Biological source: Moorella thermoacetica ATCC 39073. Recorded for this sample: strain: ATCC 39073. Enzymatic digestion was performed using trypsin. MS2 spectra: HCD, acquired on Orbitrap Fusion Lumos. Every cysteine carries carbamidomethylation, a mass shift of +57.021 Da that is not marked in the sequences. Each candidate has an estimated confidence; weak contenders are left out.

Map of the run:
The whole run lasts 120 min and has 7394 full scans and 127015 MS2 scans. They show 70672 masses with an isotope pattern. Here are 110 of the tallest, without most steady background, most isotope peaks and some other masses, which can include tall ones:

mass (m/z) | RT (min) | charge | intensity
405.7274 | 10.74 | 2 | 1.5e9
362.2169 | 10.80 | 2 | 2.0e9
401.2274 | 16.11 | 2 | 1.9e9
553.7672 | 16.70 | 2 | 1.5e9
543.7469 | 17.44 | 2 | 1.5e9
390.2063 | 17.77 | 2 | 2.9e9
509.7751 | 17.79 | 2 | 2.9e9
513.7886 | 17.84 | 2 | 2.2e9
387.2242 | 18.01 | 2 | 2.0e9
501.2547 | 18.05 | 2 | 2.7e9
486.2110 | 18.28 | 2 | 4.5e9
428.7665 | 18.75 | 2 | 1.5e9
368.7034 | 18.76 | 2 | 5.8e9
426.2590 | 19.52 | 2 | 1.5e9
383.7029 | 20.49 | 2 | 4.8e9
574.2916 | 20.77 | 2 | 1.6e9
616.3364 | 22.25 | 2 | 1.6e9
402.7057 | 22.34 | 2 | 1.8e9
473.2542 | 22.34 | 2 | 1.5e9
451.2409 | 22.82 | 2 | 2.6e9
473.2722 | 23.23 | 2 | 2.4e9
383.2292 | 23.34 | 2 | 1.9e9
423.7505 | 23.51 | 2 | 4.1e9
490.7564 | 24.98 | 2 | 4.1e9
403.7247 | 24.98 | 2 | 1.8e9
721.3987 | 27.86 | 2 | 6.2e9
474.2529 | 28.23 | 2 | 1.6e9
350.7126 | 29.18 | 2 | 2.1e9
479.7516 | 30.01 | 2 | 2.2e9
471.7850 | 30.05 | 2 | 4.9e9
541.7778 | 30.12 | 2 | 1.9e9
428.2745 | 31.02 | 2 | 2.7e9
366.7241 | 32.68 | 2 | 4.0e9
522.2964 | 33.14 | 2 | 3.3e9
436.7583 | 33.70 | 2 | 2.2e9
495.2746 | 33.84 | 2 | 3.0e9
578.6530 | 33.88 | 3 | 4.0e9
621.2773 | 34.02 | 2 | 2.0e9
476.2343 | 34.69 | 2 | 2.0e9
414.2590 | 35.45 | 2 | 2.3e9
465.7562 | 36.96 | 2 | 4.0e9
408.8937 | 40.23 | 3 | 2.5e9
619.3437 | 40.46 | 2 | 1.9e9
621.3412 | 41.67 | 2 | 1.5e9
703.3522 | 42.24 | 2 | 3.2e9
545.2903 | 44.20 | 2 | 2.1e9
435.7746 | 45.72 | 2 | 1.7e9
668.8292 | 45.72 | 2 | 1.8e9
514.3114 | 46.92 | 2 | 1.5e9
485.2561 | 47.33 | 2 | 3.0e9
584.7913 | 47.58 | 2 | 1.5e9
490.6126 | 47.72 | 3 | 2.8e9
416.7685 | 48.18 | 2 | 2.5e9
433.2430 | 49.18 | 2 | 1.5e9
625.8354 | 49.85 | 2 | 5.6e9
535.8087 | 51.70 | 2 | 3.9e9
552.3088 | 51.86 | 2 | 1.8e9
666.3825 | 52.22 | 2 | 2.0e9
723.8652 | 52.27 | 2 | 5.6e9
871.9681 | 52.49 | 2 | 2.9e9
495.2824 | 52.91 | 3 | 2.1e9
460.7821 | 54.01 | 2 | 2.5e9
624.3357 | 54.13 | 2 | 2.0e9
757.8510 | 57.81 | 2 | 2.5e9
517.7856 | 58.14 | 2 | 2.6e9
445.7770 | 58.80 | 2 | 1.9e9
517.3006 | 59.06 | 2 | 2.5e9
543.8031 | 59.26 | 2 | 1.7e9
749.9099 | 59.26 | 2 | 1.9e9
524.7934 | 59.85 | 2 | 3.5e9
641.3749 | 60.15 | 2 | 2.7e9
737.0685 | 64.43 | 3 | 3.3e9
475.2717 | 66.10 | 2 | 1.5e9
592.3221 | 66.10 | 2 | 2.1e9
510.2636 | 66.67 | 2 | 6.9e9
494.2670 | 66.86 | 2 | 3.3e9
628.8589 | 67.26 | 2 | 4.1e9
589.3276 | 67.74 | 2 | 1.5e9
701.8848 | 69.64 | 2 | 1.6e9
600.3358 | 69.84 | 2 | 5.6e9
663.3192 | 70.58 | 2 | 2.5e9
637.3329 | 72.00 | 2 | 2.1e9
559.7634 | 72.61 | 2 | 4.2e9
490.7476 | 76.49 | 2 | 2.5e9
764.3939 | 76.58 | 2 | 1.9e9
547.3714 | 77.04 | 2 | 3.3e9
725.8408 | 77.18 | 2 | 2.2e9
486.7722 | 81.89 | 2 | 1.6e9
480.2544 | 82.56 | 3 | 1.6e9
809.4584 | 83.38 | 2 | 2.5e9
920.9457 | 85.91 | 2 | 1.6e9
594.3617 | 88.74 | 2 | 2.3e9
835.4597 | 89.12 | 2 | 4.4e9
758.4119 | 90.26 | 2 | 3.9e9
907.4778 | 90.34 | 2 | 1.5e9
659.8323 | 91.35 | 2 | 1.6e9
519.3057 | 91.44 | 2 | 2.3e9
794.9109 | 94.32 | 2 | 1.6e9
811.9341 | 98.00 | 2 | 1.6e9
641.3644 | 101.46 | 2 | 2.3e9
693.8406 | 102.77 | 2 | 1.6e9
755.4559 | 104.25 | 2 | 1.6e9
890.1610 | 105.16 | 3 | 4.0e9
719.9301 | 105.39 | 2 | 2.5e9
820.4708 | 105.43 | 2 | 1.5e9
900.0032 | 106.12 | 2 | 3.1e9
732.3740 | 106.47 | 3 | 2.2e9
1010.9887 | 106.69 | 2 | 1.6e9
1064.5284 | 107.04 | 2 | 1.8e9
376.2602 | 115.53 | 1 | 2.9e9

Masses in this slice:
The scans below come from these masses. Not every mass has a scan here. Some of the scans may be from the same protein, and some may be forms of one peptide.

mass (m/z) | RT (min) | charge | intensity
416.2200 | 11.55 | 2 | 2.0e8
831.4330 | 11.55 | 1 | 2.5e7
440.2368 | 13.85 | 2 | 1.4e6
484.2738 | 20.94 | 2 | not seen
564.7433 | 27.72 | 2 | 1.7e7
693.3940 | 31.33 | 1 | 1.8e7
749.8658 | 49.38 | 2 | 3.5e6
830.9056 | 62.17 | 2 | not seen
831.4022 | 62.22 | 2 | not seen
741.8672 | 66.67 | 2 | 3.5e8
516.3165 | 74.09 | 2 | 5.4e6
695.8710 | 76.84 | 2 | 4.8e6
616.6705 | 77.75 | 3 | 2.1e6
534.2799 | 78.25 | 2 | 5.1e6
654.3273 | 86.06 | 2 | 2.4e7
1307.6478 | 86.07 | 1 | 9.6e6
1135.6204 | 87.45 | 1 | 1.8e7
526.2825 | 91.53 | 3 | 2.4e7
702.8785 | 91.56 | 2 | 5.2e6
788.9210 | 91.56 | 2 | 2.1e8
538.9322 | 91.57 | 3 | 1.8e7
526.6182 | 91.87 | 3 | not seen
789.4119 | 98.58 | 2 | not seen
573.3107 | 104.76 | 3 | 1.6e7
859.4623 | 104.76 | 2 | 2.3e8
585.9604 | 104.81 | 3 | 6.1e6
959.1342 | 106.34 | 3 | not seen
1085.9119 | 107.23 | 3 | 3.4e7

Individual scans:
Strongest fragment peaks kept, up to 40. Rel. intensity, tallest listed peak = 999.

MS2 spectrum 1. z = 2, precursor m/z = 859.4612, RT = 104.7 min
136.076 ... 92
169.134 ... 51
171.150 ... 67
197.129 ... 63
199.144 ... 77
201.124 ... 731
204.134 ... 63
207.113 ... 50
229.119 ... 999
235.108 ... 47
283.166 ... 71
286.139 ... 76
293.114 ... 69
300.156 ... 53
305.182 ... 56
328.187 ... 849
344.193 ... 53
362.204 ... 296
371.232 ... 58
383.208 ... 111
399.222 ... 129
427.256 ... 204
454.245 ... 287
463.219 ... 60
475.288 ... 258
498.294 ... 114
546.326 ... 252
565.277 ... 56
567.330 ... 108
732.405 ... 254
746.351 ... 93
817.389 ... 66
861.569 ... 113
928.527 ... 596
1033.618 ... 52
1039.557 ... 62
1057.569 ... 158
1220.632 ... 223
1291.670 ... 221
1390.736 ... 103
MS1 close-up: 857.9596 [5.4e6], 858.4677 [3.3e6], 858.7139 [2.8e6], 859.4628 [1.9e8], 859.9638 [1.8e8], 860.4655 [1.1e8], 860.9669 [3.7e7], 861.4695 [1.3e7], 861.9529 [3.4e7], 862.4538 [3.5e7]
Peak annotations: 204.134 y_2 +GK; 305.182 y_3 +T; 362.204 y_4 +G; 475.288 y_5 +I; 546.326 y_6 +A; 732.405 y_7 +W; 928.527 y_9 +PV; 1057.569 y_10 +E; 1220.632 y_11 +Y; 1291.670 y_12 +A; 1390.736 y_13 +V; 229.119 b_2 +DL; 328.187 b_3 +V; 427.256 b_4 +V; 498.294 b_5 +A; 344.193 y_4-H2O; 1039.557 y_10-H2O; 201.124 a_2; 169.134 internal PV-CO; 171.150 internal VV-CO; 197.129 internal PV; 199.144 internal VV; 207.113 internal AY-CO; 235.108 internal AY; 293.114 internal YE; 383.208 internal PVW; 454.245 internal PVWA; 463.219 internal VAYE; 567.330 internal PVWAI; 136.076 imm Y
Likeliest peptide: DLVVAYEPVWAIGTGK (confidence 0.99)

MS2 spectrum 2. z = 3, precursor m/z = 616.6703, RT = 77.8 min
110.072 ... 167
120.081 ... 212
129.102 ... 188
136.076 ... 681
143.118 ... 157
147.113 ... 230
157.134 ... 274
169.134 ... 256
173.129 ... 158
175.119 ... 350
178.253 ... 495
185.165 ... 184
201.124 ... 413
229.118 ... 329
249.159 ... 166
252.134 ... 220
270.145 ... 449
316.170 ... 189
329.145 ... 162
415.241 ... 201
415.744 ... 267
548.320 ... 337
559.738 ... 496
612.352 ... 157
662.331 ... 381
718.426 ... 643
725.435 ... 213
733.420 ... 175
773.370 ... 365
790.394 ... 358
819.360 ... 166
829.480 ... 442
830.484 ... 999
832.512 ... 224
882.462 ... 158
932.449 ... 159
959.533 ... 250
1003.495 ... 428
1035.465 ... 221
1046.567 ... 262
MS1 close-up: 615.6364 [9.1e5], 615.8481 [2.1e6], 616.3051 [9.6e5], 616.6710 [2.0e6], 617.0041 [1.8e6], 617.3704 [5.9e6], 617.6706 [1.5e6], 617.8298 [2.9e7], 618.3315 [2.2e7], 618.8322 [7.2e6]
Peak annotations: 147.113 y_1 +K; 662.331 y_6; 790.394 y_7 +Q; 612.352 b_5; 725.435 b_6 +L; 959.533 b_8 +YA; 129.102 y_1-H2O; 773.370 y_7-NH3; 110.072 imm H; 120.081 imm F; 136.076 imm Y
Likeliest peptide: LFHTLLYAVQADTVEK (confidence 0.90)

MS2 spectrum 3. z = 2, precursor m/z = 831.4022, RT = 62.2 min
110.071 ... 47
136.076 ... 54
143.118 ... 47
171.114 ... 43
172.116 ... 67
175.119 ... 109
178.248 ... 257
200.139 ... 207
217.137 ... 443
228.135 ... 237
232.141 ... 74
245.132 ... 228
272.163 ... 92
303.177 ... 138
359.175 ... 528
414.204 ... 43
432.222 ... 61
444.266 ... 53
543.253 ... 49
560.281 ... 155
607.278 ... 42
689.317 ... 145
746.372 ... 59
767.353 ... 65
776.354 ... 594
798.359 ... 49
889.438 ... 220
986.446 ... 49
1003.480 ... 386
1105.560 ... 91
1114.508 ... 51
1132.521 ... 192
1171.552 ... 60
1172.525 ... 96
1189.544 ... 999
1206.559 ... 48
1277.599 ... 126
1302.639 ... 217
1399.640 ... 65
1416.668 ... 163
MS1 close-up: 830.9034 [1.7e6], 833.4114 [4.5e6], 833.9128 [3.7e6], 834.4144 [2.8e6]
Peak annotations: 175.119 y_1 +R; 232.141 y_2 +G; 303.177 y_3 +A; 432.222 y_4 +E; 560.281 y_5 +Q; 689.317 y_6 +E; 776.354 y_7 +S; 889.438 y_8 +L; 1003.480 y_9 +N; 1132.521 y_10 +E; 1189.544 y_11 +G; 1302.639 y_12 +L; 1416.668 y_13 +N; 245.132 b_2 +ML; 359.175 b_3 +N; 543.253 y_5-NH3; 986.446 y_9-NH3; 1114.508 y_10-H2O; 1172.525 y_11-NH3; 1399.640 y_13-NH3; 217.137 a_2; 143.118 internal LG-CO; 171.114 internal LG; 200.139 internal LN-CO; 228.135 internal LN
Likeliest peptide: MLNLGENLSEQEAGR at M+1 (confidence 0.99)

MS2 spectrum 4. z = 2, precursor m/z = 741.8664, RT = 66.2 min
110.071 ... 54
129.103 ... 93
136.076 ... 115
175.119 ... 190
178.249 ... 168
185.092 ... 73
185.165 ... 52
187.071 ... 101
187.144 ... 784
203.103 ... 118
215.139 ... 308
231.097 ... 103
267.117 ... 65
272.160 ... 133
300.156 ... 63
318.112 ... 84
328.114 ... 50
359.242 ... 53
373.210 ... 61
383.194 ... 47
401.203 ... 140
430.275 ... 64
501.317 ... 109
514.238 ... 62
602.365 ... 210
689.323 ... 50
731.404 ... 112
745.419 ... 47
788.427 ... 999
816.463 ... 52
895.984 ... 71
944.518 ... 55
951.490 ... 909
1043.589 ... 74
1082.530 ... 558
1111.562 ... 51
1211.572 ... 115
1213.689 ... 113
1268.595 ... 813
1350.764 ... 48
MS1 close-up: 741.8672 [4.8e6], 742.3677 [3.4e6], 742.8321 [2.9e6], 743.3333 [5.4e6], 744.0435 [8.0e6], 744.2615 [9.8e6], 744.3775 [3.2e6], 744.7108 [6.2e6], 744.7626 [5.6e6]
Peak annotations: 175.119 y_1 +R; 359.242 y_3 +AI; 430.275 y_4 +A; 501.317 y_5 +A; 602.365 y_6 +T; 731.404 y_7 +E; 788.427 y_8 +G; 951.490 y_9 +Y; 1082.530 y_10 +M; 1211.572 y_11 +E; 1268.595 y_12 +G; 215.139 b_2 +TL; 272.160 b_3 +G; 401.203 b_4 +E; 383.194 b_4-H2O; 514.238 b_5-H2O; 187.144 a_2; 373.210 a_4; 187.071 internal GE; 203.103 internal ET-CO; 231.097 internal ET; 300.156 internal LGE; 318.112 internal GEM; 136.076 imm Y
Likeliest peptide: TLGEMYGETAAAIR (confidence 0.99)

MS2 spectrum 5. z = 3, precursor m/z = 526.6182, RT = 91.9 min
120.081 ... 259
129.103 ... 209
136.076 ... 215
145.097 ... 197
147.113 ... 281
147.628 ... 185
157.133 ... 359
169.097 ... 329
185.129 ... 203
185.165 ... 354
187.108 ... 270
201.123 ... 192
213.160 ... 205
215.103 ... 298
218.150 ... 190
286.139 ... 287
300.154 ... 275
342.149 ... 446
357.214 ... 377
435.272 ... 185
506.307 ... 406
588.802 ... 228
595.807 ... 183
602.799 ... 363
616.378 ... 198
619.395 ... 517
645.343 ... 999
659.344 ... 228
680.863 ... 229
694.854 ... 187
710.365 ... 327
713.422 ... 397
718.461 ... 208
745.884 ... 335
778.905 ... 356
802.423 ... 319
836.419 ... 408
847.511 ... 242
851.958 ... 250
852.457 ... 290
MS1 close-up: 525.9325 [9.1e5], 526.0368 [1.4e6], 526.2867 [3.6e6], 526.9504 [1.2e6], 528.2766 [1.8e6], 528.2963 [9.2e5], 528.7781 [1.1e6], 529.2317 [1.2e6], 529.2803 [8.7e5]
Peak annotations: 435.272 y_3 +FIR; 506.307 y_4 +A; 619.395 y_5 +I; 718.461 y_6 +V; 847.511 y_7 +E; 145.097 a_2; 120.081 imm F
Likeliest peptide: TATAADAQEVIAFIR at M+1 (confidence 0.90)

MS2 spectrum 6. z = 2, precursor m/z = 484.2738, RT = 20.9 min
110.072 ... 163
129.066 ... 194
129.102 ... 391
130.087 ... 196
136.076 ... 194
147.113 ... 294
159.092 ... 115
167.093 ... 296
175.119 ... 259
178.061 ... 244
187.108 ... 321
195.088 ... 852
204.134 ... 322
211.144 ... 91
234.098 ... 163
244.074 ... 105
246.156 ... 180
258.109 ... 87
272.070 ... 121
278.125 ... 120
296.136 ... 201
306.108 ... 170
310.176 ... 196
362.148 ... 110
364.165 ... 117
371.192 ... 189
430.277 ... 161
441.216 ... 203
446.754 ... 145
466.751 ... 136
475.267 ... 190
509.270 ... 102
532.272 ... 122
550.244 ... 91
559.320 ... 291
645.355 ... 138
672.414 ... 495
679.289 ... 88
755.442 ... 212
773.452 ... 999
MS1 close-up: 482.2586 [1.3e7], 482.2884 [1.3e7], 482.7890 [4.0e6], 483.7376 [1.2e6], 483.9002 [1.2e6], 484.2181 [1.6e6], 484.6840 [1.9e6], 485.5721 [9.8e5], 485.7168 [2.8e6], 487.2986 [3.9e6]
Peak annotations: 175.119 y_1 +R; 430.277 y_4 +VVG; 559.320 y_5 +E; 773.452 y_7 +TL; 195.088 b_2 +GH; 296.136 b_3 +T; 755.442 y_7-H2O; 446.754 y_8-H2O^2; 278.125 b_3-H2O; 167.093 a_2; 475.267 parent-H2O^2; 110.072 imm H
Likeliest peptide: GHTLEVVGR (confidence 0.90)

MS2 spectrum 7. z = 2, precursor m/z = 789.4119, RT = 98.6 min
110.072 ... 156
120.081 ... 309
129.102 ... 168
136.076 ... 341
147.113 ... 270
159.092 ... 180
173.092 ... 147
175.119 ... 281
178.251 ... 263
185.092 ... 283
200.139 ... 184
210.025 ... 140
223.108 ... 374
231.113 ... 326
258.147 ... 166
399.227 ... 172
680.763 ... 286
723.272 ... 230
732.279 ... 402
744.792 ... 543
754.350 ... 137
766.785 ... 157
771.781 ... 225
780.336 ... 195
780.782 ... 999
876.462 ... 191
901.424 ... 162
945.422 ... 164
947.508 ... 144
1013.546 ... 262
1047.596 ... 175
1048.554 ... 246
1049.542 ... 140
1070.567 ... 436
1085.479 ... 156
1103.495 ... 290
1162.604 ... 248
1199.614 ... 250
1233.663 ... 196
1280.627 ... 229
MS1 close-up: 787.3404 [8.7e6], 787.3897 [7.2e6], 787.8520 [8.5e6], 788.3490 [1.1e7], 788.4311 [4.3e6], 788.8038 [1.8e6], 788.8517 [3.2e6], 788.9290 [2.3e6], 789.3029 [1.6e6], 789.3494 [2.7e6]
Peak annotations: 175.119 y_1 +R; 1047.596 y_9; 1162.604 y_10 +D; 1233.663 y_11 +A; 173.092 b_2 +TA; 120.081 imm F
Likeliest peptide: TATAADAQ[Deamidated]EVIAFIR (confidence 0.55)

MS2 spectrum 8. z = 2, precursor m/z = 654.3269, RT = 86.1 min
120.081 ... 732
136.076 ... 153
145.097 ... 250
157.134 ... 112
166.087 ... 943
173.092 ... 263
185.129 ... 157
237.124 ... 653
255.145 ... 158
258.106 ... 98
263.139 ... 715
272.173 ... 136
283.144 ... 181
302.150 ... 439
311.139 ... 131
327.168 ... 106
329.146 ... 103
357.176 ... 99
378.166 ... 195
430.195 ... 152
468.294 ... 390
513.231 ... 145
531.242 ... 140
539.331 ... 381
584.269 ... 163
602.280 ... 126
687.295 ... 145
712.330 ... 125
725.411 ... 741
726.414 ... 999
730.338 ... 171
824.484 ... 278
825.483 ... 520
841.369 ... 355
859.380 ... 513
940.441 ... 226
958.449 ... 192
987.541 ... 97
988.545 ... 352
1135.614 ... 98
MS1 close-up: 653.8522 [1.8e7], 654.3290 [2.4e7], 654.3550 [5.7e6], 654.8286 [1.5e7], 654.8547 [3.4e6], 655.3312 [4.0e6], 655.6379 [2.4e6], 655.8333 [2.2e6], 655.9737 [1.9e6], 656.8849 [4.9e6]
Peak annotations: 166.087 y_1 +F; 237.124 y_2 +A; 173.092 b_2 +TA; 531.242 b_6; 602.280 b_7 +A; 730.338 b_8 +Q; 859.380 b_9 +E; 958.449 b_10 +V; 327.168 b_4-H2O; 513.231 b_6-H2O; 584.269 b_7-H2O; 712.330 b_8-H2O; 841.369 b_9-H2O; 940.441 b_10-H2O; 145.097 a_2; 157.134 internal IA-CO; 185.129 internal IA; 329.146 internal AQE; 357.176 internal QEV; 120.081 imm F
Likeliest peptide: TATAADAQEVIAF (confidence 0.99)

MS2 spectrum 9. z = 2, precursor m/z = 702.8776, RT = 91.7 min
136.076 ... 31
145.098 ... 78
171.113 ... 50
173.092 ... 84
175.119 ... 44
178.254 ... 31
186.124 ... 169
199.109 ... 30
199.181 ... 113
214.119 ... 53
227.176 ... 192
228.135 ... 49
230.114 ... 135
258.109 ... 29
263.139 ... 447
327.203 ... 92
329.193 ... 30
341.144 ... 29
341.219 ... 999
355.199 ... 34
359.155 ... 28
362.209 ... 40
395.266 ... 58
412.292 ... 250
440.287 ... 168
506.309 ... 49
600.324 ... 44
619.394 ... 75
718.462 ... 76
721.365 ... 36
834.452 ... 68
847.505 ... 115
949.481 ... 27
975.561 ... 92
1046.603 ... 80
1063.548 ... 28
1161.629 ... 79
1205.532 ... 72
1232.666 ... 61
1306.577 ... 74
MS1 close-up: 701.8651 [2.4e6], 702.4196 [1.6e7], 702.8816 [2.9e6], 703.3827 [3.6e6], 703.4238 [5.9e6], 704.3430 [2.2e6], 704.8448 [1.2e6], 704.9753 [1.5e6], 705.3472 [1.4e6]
Peak annotations: 175.119 y_1 +R; 506.309 y_4 +AFI; 619.394 y_5 +I; 718.462 y_6 +V; 847.505 y_7 +E; 975.561 y_8 +Q; 1046.603 y_9 +A; 1161.629 y_10 +D; 1232.666 y_11 +A; 173.092 b_2 +TA; 359.155 b_4 +AD; 341.144 b_4-H2O; 145.098 a_2; 258.109 internal AAD
Likeliest peptide: TAADAQEVIAFIR (confidence 0.99)

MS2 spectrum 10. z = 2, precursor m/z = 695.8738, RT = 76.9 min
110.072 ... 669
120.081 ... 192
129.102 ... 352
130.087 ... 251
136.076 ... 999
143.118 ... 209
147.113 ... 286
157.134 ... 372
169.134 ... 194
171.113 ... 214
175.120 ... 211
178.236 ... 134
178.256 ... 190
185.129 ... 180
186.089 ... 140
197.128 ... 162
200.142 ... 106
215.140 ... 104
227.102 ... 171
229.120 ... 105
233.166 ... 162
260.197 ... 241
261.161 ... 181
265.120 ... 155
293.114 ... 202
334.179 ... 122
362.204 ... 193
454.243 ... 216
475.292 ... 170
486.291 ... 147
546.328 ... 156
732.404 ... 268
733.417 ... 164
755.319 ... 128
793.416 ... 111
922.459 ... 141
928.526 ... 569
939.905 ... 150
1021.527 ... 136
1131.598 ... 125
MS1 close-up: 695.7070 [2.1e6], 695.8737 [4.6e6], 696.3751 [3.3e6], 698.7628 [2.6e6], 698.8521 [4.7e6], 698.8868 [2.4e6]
Compared with scan 1, this peptide measures about 327.17 Da lighter. The peaks in common include scan 1's y_4, y_5, y_6, y_7 and y_9. Shifted by that mass: that scan's b_5 to 171.113 (b_2 here).
Peak annotations: 147.113 y_1 +K; 362.204 y_4 +GTG; 475.292 y_5 +I; 546.328 y_6 +A; 732.404 y_7 +W; 928.526 y_9 +PV; 171.113 b_2 +VA; 334.179 b_3 +Y; 129.102 y_1-H2O; 130.087 y_1-NH3; 143.118 a_2; 454.243 internal PVWA; 136.076 imm Y
Likeliest peptide: VAYEPVWAIGTGK (confidence 0.99)

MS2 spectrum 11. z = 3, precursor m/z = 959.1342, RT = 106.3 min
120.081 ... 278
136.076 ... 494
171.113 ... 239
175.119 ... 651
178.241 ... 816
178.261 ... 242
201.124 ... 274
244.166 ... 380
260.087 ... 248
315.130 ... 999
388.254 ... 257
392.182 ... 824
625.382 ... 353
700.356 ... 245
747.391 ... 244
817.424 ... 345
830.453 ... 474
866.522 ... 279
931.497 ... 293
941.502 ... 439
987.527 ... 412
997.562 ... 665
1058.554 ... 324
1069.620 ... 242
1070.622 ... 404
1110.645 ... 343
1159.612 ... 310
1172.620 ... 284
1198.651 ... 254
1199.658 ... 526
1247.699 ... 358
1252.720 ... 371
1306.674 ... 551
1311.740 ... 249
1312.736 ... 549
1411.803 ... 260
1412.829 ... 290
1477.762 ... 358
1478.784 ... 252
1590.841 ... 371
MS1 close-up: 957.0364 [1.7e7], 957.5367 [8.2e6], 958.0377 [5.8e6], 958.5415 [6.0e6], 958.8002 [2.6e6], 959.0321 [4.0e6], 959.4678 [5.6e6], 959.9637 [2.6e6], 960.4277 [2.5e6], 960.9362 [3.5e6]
Peak annotations: 175.119 y_1 +R; 625.382 y_5; 866.522 y_7 +QI; 997.562 y_8 +M; 1110.645 y_9 +L; 1247.699 y_10 +H; 1477.762 y_12 +DD; 120.081 imm F; 136.076 imm Y
Likeliest peptide: SNGM[Oxidation]PTYNFATVVDDHLMQISHIIR (confidence 0.90)

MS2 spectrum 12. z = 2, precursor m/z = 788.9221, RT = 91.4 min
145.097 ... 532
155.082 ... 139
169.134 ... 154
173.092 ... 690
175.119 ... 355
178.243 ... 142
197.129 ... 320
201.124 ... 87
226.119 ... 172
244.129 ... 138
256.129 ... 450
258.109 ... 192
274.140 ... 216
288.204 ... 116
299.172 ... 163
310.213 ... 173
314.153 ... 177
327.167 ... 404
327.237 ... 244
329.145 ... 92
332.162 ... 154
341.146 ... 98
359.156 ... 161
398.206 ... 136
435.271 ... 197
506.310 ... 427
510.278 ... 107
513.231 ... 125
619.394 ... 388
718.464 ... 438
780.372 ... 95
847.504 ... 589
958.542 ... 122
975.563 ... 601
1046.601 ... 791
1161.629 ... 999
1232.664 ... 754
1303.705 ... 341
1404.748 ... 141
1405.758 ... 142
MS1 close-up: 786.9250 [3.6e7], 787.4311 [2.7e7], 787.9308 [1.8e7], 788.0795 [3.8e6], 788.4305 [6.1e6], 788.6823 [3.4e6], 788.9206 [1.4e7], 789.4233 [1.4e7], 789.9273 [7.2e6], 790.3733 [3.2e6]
Compared with scan 9, the neutral mass is about 172.09 Da heavier. The two peak together, so the shorter may have broken off the longer in the ion source. The peaks in common include that scan's y_4, y_5, y_6, y_7, y_8, y_9, y_10 and y_11.
Peak annotations: 175.119 y_1 +R; 288.204 y_2 +I; 435.271 y_3 +F; 506.310 y_4 +A; 619.394 y_5 +I; 718.464 y_6 +V; 847.504 y_7 +E; 975.563 y_8 +Q; 1046.601 y_9 +A; 1161.629 y_10 +D; 1232.664 y_11 +A; 1303.705 y_12 +A; 1404.748 y_13 +T; 173.092 b_2 +TA; 274.140 b_3 +T; 958.542 y_8-NH3; 155.082 b_2-H2O; 256.129 b_3-H2O; 327.167 b_4-H2O; 398.206 b_5-H2O; 513.231 b_6-H2O; 145.097 a_2; 226.119 internal ATA-H2O; 244.129 internal ATA; 258.109 internal QE; 329.145 internal AQE; 359.156 internal TAAD; 1405.758 y_13 iso1
Likeliest peptide: TATAADAQEVIAFIR (confidence 0.99)

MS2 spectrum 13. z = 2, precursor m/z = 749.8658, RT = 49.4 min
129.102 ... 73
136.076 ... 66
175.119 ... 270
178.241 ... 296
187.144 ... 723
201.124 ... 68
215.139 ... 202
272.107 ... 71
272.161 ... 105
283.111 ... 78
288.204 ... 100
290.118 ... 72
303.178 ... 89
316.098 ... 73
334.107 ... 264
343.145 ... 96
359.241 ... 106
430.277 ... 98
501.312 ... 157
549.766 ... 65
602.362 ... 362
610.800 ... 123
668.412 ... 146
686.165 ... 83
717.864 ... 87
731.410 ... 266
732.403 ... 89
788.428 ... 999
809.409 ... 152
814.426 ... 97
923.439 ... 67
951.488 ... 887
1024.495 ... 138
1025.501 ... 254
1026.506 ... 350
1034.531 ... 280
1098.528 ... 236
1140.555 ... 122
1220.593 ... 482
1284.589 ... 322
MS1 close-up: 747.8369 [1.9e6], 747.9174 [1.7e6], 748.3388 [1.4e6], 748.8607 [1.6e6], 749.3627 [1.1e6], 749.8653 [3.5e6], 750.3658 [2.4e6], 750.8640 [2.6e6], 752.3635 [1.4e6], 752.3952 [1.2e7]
Relative to scan 4, the neutral mass is about 16.00 Da heavier. The peaks in common include scan 4's y_1, y_3, y_4, y_5, y_6, y_7, y_8 and y_9. Shifted by that mass: that scan's y_10 to 1098.528, y_12 to 1284.589.
Peak annotations: 175.119 y_1 +R; 288.204 y_2 +I; 359.241 y_3 +A; 430.277 y_4 +A; 501.312 y_5 +A; 602.362 y_6 +T; 731.410 y_7 +E; 788.428 y_8 +G; 951.488 y_9 +Y; 1098.528 y_10 +M[Oxidation]; 549.766 y_10^2; 1284.589 y_12 +GE; 215.139 b_2 +TL; 272.161 b_3 +G; 1034.531 y_10-CH4SO; 1220.593 y_12-CH4SO; 187.144 a_2; 717.864 parent-CH4SO^2; 316.098 internal GEM[Oxidation]-H2O; 334.107 internal GEM[Oxidation]; 136.076 imm Y
Likeliest peptide: TLGEM[Oxidation]YGETAAAIR (confidence 0.99)

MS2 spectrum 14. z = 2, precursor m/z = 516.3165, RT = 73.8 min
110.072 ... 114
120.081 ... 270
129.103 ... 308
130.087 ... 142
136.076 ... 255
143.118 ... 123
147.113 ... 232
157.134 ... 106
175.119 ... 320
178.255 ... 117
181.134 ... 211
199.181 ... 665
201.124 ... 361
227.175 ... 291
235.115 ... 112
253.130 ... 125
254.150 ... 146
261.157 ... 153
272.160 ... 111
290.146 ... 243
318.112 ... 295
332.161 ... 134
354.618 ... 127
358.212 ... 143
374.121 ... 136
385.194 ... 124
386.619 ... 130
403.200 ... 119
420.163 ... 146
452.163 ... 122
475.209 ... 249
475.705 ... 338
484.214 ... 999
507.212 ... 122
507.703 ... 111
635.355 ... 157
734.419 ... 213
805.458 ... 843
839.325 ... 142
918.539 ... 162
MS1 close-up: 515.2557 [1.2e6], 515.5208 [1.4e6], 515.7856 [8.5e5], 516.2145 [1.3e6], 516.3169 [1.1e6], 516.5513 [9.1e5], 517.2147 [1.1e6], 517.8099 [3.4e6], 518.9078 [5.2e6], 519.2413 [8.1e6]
Peak annotations: 147.113 y_1 +K; 261.157 y_2 +N; 635.355 y_5 +NFL; 734.419 y_6 +V; 805.458 y_7 +A; 918.539 y_8 +L; 227.175 b_2 +LL; 129.103 y_1-H2O; 130.087 y_1-NH3; 199.181 a_2; 120.081 imm F
Likeliest peptide: LLAVNFLNK (confidence 0.99)

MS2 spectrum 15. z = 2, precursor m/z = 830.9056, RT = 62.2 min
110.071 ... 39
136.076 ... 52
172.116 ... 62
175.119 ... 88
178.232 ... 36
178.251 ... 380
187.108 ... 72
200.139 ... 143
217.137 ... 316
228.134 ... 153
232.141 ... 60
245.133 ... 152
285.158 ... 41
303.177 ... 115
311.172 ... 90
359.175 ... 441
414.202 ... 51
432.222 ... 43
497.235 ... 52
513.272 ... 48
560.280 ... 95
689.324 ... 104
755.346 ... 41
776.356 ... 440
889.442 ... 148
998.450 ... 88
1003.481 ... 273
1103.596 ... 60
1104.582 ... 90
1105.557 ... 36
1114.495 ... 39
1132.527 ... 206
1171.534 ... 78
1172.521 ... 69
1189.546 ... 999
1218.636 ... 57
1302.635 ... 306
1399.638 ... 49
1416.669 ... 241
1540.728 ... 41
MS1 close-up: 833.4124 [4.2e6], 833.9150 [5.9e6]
Peak annotations: 175.119 y_1 +R; 232.141 y_2 +G; 303.177 y_3 +A; 432.222 y_4 +E; 560.280 y_5 +Q; 689.324 y_6 +E; 776.356 y_7 +S; 889.442 y_8 +L; 1003.481 y_9 +N; 1132.527 y_10 +E; 1189.546 y_11 +G; 1302.635 y_12 +L; 1416.669 y_13 +N; 245.133 b_2 +ML; 359.175 b_3 +N; 1171.534 y_11-H2O; 1172.521 y_11-NH3; 1399.638 y_13-NH3; 755.346 b_7-NH3; 217.137 a_2; 200.139 internal LN-CO; 228.134 internal LN; 285.158 internal NLG; 414.202 internal NLGE
Likeliest peptide: MLNLGENLSEQEAGR (confidence 0.99)

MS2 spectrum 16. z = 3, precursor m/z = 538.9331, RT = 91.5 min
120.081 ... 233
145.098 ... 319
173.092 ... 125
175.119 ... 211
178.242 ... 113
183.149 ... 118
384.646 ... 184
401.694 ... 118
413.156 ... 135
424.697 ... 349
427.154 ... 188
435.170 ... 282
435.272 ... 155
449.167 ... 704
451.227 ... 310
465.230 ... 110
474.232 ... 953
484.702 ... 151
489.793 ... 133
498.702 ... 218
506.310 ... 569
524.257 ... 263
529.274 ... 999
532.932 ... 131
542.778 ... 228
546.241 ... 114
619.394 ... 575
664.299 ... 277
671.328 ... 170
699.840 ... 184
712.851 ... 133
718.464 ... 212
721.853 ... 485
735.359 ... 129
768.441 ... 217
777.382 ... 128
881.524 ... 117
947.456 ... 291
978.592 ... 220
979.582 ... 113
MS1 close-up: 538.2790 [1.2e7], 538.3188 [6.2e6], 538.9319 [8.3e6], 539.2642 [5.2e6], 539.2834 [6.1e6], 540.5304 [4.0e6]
Compared with scan 12, the neutral mass is about 37.95 Da heavier. Shared peaks include that scan's b_2, y_1, y_3, y_4, y_5 and y_6.
Peak annotations: 175.119 y_1 +R; 435.272 y_3 +FI; 506.310 y_4 +A; 619.394 y_5 +I; 718.464 y_6 +V; 671.328 y_12^2; 721.853 y_13^2 +T; 173.092 b_2 +TA; 712.851 y_13-H2O^2; 145.098 a_2; 532.932 parent-H2O^3; 120.081 imm F
Likeliest peptide: TATAADAQEVIAFIR, carrying a calcium ion in place of two protons (+37.947 Da) at an undetermined site (confidence 0.90)

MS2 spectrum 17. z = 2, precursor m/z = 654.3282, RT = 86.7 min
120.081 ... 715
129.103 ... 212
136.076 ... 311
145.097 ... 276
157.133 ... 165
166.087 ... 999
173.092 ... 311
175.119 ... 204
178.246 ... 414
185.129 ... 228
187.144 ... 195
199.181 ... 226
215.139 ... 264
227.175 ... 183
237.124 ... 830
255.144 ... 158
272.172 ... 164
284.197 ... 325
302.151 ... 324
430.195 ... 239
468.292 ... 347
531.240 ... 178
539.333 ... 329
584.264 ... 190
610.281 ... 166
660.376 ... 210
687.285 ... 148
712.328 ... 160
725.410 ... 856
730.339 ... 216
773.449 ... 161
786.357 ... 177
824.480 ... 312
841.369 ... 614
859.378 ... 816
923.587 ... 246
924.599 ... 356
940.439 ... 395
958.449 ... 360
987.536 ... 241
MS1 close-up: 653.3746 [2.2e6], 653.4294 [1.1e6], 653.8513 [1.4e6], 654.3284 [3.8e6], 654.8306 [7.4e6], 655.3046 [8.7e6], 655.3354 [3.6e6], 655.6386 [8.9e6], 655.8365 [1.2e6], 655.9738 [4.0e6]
Same precursor as scan 8. Shared peaks include that scan's b_2, b_6, b_8, b_9, b_10, y_1 and y_2.
Peak annotations: 166.087 y_1 +F; 237.124 y_2 +A; 173.092 b_2 +TA; 531.240 b_6; 730.339 b_8 +AQ; 859.378 b_9 +E; 958.449 b_10 +V; 584.264 b_7-H2O; 712.328 b_8-H2O; 841.369 b_9-H2O; 940.439 b_10-H2O; 145.097 a_2; 157.133 internal IA-CO; 185.129 internal IA; 284.197 internal VIA; 120.081 imm F
Likeliest peptide: TATAADAQEVIAF (confidence 0.99)

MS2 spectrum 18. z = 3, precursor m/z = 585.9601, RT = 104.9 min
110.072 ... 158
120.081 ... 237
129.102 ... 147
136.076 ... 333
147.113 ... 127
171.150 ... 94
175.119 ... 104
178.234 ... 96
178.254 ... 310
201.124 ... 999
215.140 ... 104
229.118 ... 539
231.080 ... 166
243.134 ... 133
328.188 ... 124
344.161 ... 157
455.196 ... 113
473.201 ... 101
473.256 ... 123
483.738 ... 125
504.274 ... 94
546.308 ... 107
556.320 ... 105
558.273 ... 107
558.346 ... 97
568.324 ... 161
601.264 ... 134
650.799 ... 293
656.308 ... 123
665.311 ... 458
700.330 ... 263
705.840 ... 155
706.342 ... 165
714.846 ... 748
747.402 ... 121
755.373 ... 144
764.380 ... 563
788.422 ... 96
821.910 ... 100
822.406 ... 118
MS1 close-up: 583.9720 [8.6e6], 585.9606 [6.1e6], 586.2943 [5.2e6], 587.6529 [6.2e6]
Peak annotations: no assignments
Likeliest peptide: no confident match

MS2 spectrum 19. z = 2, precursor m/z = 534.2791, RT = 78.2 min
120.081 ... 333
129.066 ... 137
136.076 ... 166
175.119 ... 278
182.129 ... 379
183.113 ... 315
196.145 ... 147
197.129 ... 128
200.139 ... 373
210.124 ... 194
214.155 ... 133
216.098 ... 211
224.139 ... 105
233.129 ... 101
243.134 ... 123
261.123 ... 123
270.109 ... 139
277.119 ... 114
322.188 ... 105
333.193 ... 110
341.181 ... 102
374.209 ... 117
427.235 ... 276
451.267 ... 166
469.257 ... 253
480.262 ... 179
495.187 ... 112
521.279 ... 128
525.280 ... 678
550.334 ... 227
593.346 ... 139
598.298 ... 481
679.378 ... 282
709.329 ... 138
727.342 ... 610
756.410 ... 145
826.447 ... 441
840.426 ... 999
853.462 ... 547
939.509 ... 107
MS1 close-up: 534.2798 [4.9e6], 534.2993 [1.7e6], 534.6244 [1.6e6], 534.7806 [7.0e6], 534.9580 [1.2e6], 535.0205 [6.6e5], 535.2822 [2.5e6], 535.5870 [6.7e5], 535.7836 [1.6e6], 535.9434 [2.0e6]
Peak annotations: 175.119 y_1 +R; 322.188 y_2 +F; 469.257 y_3 +F; 598.298 y_4 +E; 727.342 y_5 +E; 840.426 y_6 +L; 709.329 y_5-H2O; 210.124 b_2-H2O; 200.139 a_2; 525.280 parent-H2O^2; 243.134 internal LE; 277.119 internal EF; 120.081 imm F
Likeliest peptide: QVLEEFFR (confidence 0.99)
Probably mixed in: TNPYIFWK, 2+, precursor 534.78. Ions: 216.098 b_2; 333.193 y_2; 480.262 y_3; 593.346 y_4; 756.410 y_5; 853.462 y_6

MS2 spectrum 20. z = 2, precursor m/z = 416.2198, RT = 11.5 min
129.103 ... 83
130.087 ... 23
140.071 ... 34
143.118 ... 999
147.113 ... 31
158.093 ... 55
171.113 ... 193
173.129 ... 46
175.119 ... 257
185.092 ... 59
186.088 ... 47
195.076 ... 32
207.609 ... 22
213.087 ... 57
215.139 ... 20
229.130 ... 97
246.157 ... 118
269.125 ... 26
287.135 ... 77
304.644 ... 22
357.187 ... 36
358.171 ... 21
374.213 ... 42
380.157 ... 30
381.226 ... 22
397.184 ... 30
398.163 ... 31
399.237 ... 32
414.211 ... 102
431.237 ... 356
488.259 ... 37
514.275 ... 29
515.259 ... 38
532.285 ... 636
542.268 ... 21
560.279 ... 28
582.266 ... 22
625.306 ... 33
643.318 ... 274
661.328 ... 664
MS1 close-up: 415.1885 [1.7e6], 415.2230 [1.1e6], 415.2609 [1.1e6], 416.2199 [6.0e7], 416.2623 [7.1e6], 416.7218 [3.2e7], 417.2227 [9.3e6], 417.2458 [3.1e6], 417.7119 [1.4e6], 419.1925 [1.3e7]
Peak annotations: 175.119 y_1 +R; 246.157 y_2 +A; 374.213 y_3 +Q; 431.237 y_4 +G; 532.285 y_5 +T; 661.328 y_6 +E; 171.113 b_2 +GL; 158.093 y_1-NH3; 229.130 y_2-NH3; 357.187 y_3-NH3; 414.211 y_4-NH3; 207.609 y_4-NH3^2; 514.275 y_5-H2O; 515.259 y_5-NH3; 643.318 y_6-H2O; 143.118 a_2; 186.088 internal GQ; 269.125 internal TGQ-H2O; 287.135 internal TGQ; 358.171 internal TGQA
Likeliest peptide: GLETGQAR (confidence 0.99)

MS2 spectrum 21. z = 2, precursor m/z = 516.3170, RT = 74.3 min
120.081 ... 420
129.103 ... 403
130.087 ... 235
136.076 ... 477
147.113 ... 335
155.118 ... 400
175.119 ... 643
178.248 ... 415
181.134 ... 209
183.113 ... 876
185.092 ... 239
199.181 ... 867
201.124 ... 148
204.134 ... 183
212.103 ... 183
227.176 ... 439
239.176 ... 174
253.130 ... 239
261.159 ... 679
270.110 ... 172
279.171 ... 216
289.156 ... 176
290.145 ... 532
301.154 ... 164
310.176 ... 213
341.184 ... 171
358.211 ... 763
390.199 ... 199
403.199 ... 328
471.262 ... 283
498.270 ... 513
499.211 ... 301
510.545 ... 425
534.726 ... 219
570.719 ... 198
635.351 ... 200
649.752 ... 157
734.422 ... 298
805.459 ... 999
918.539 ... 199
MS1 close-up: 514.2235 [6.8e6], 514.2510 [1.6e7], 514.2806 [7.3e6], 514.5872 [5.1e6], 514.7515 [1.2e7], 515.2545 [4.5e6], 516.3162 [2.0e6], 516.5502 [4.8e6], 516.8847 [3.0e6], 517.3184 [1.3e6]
Same precursor as scan 14. Recurring here: that scan's b_2, y_1, y_2, y_5, y_6, y_7 and y_8.
Peak annotations: 147.113 y_1 +K; 261.159 y_2 +N; 635.351 y_5 +NFL; 734.422 y_6 +V; 805.459 y_7 +A; 918.539 y_8 +L; 227.176 b_2 +LL; 129.103 y_1-H2O; 130.087 y_1-NH3; 199.181 a_2; 120.081 imm F
Likeliest peptide: LLAVNFLNK (confidence 0.99)

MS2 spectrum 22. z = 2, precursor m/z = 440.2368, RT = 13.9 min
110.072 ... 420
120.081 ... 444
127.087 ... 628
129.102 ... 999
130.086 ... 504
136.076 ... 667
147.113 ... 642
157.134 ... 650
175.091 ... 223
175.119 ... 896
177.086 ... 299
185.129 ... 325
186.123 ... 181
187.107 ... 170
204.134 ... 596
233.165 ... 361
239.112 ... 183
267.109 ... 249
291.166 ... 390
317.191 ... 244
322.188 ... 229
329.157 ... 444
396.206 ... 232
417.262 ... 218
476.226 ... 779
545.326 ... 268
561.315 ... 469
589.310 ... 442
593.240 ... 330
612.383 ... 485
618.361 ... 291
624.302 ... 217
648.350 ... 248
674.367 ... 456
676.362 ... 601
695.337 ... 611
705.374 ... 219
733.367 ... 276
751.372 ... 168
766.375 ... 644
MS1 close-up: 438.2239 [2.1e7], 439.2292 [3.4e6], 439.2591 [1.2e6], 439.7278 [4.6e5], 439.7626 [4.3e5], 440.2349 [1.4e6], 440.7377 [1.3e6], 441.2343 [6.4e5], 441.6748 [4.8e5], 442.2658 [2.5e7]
Peak annotations: 147.113 y_1 +K; 204.134 y_2 +G; 624.302 y_5 +YEQ; 695.337 y_6 +A; 766.375 y_7 +A; 185.129 b_2 +IA; 129.102 y_1-H2O; 130.086 y_1-NH3; 186.123 y_2-H2O; 187.107 y_2-NH3; 157.134 a_2; 136.076 imm Y
Likeliest peptide: IAAYEQGK (confidence 0.90)
Probably mixed in: RGDFISGK, 2+, precursor 440.24. Ions: 291.166 y_3; 329.157 b_3; 476.226 b_4; 589.310 b_5; 733.367 b_7

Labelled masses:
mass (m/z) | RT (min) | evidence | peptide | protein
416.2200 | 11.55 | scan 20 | GLETGQAR | tpiA
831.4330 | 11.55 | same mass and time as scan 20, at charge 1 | GLETGQAR | tpiA
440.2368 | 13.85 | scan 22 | IAAYEQGK | DUF4194 domain-containing protein (Q2RL70)
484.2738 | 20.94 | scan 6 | GHTLEVVGR | tpiA
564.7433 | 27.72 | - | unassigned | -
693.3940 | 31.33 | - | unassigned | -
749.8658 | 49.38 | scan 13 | TLGEM[Oxidation]YGETAAAIR | tpiA
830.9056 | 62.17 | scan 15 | MLNLGENLSEQEAGR | DUF4194 domain-containing protein (Q2RL70)
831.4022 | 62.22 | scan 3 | MLNLGENLSEQEAGR at M+1 | DUF4194 domain-containing protein (Q2RL70)
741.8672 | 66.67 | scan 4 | TLGEMYGETAAAIR | tpiA
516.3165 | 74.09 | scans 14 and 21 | LLAVNFLNK | DUF4194 domain-containing protein (Q2RL70)
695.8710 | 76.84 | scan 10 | VAYEPVWAIGTGK | tpiA
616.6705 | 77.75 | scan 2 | LFHTLLYAVQADTVEK | DUF4194 domain-containing protein (Q2RL70)
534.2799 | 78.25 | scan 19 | QVLEEFFR | DUF4194 domain-containing protein (Q2RL70)
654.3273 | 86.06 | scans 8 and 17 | TATAADAQEVIAF | tpiA
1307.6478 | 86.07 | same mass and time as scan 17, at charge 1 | TATAADAQEVIAF | tpiA
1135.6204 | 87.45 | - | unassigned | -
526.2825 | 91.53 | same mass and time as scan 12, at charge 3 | TATAADAQEVIAFIR | tpiA
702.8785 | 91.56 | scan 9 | TAADAQEVIAFIR | tpiA
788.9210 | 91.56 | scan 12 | TATAADAQEVIAFIR | tpiA
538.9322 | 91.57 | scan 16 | TATAADAQEVIAFIR, carrying a calcium ion in place of two protons (+37.947 Da) at an undetermined site | tpiA
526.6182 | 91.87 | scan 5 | TATAADAQEVIAFIR at M+1 | tpiA
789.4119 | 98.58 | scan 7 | TATAADAQ[Deamidated]EVIAFIR (uncertain) | tpiA, if the peptide is right
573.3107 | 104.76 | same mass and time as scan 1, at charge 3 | DLVVAYEPVWAIGTGK | tpiA
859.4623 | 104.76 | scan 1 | DLVVAYEPVWAIGTGK | tpiA
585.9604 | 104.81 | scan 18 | unassigned | -
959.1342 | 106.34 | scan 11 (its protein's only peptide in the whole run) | SNGM[Oxidation]PTYNFATVVDDHLMQISHIIR | gltX1 (rests on one peptide)
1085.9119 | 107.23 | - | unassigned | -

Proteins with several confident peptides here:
- Scans 1, 4, 5, 6, 8, 9, 10, 12, 13, 16, 17 and 20: 8 peptides of Triosephosphate isomerase (tpiA, Q2RLU0). These scans cover residues 136-144, 152-190 and 192-205 of its 249 residues. Scan 7 may belong here too.
- Scans 2, 3, 14, 15, 19, 21 and 22: 5 peptides of DUF4194 domain-containing protein (Moth_0489, Q2RL70). These scans cover residues 1-15, 23-31, 46-53, 162-177 and 182-189 of its 203 residues.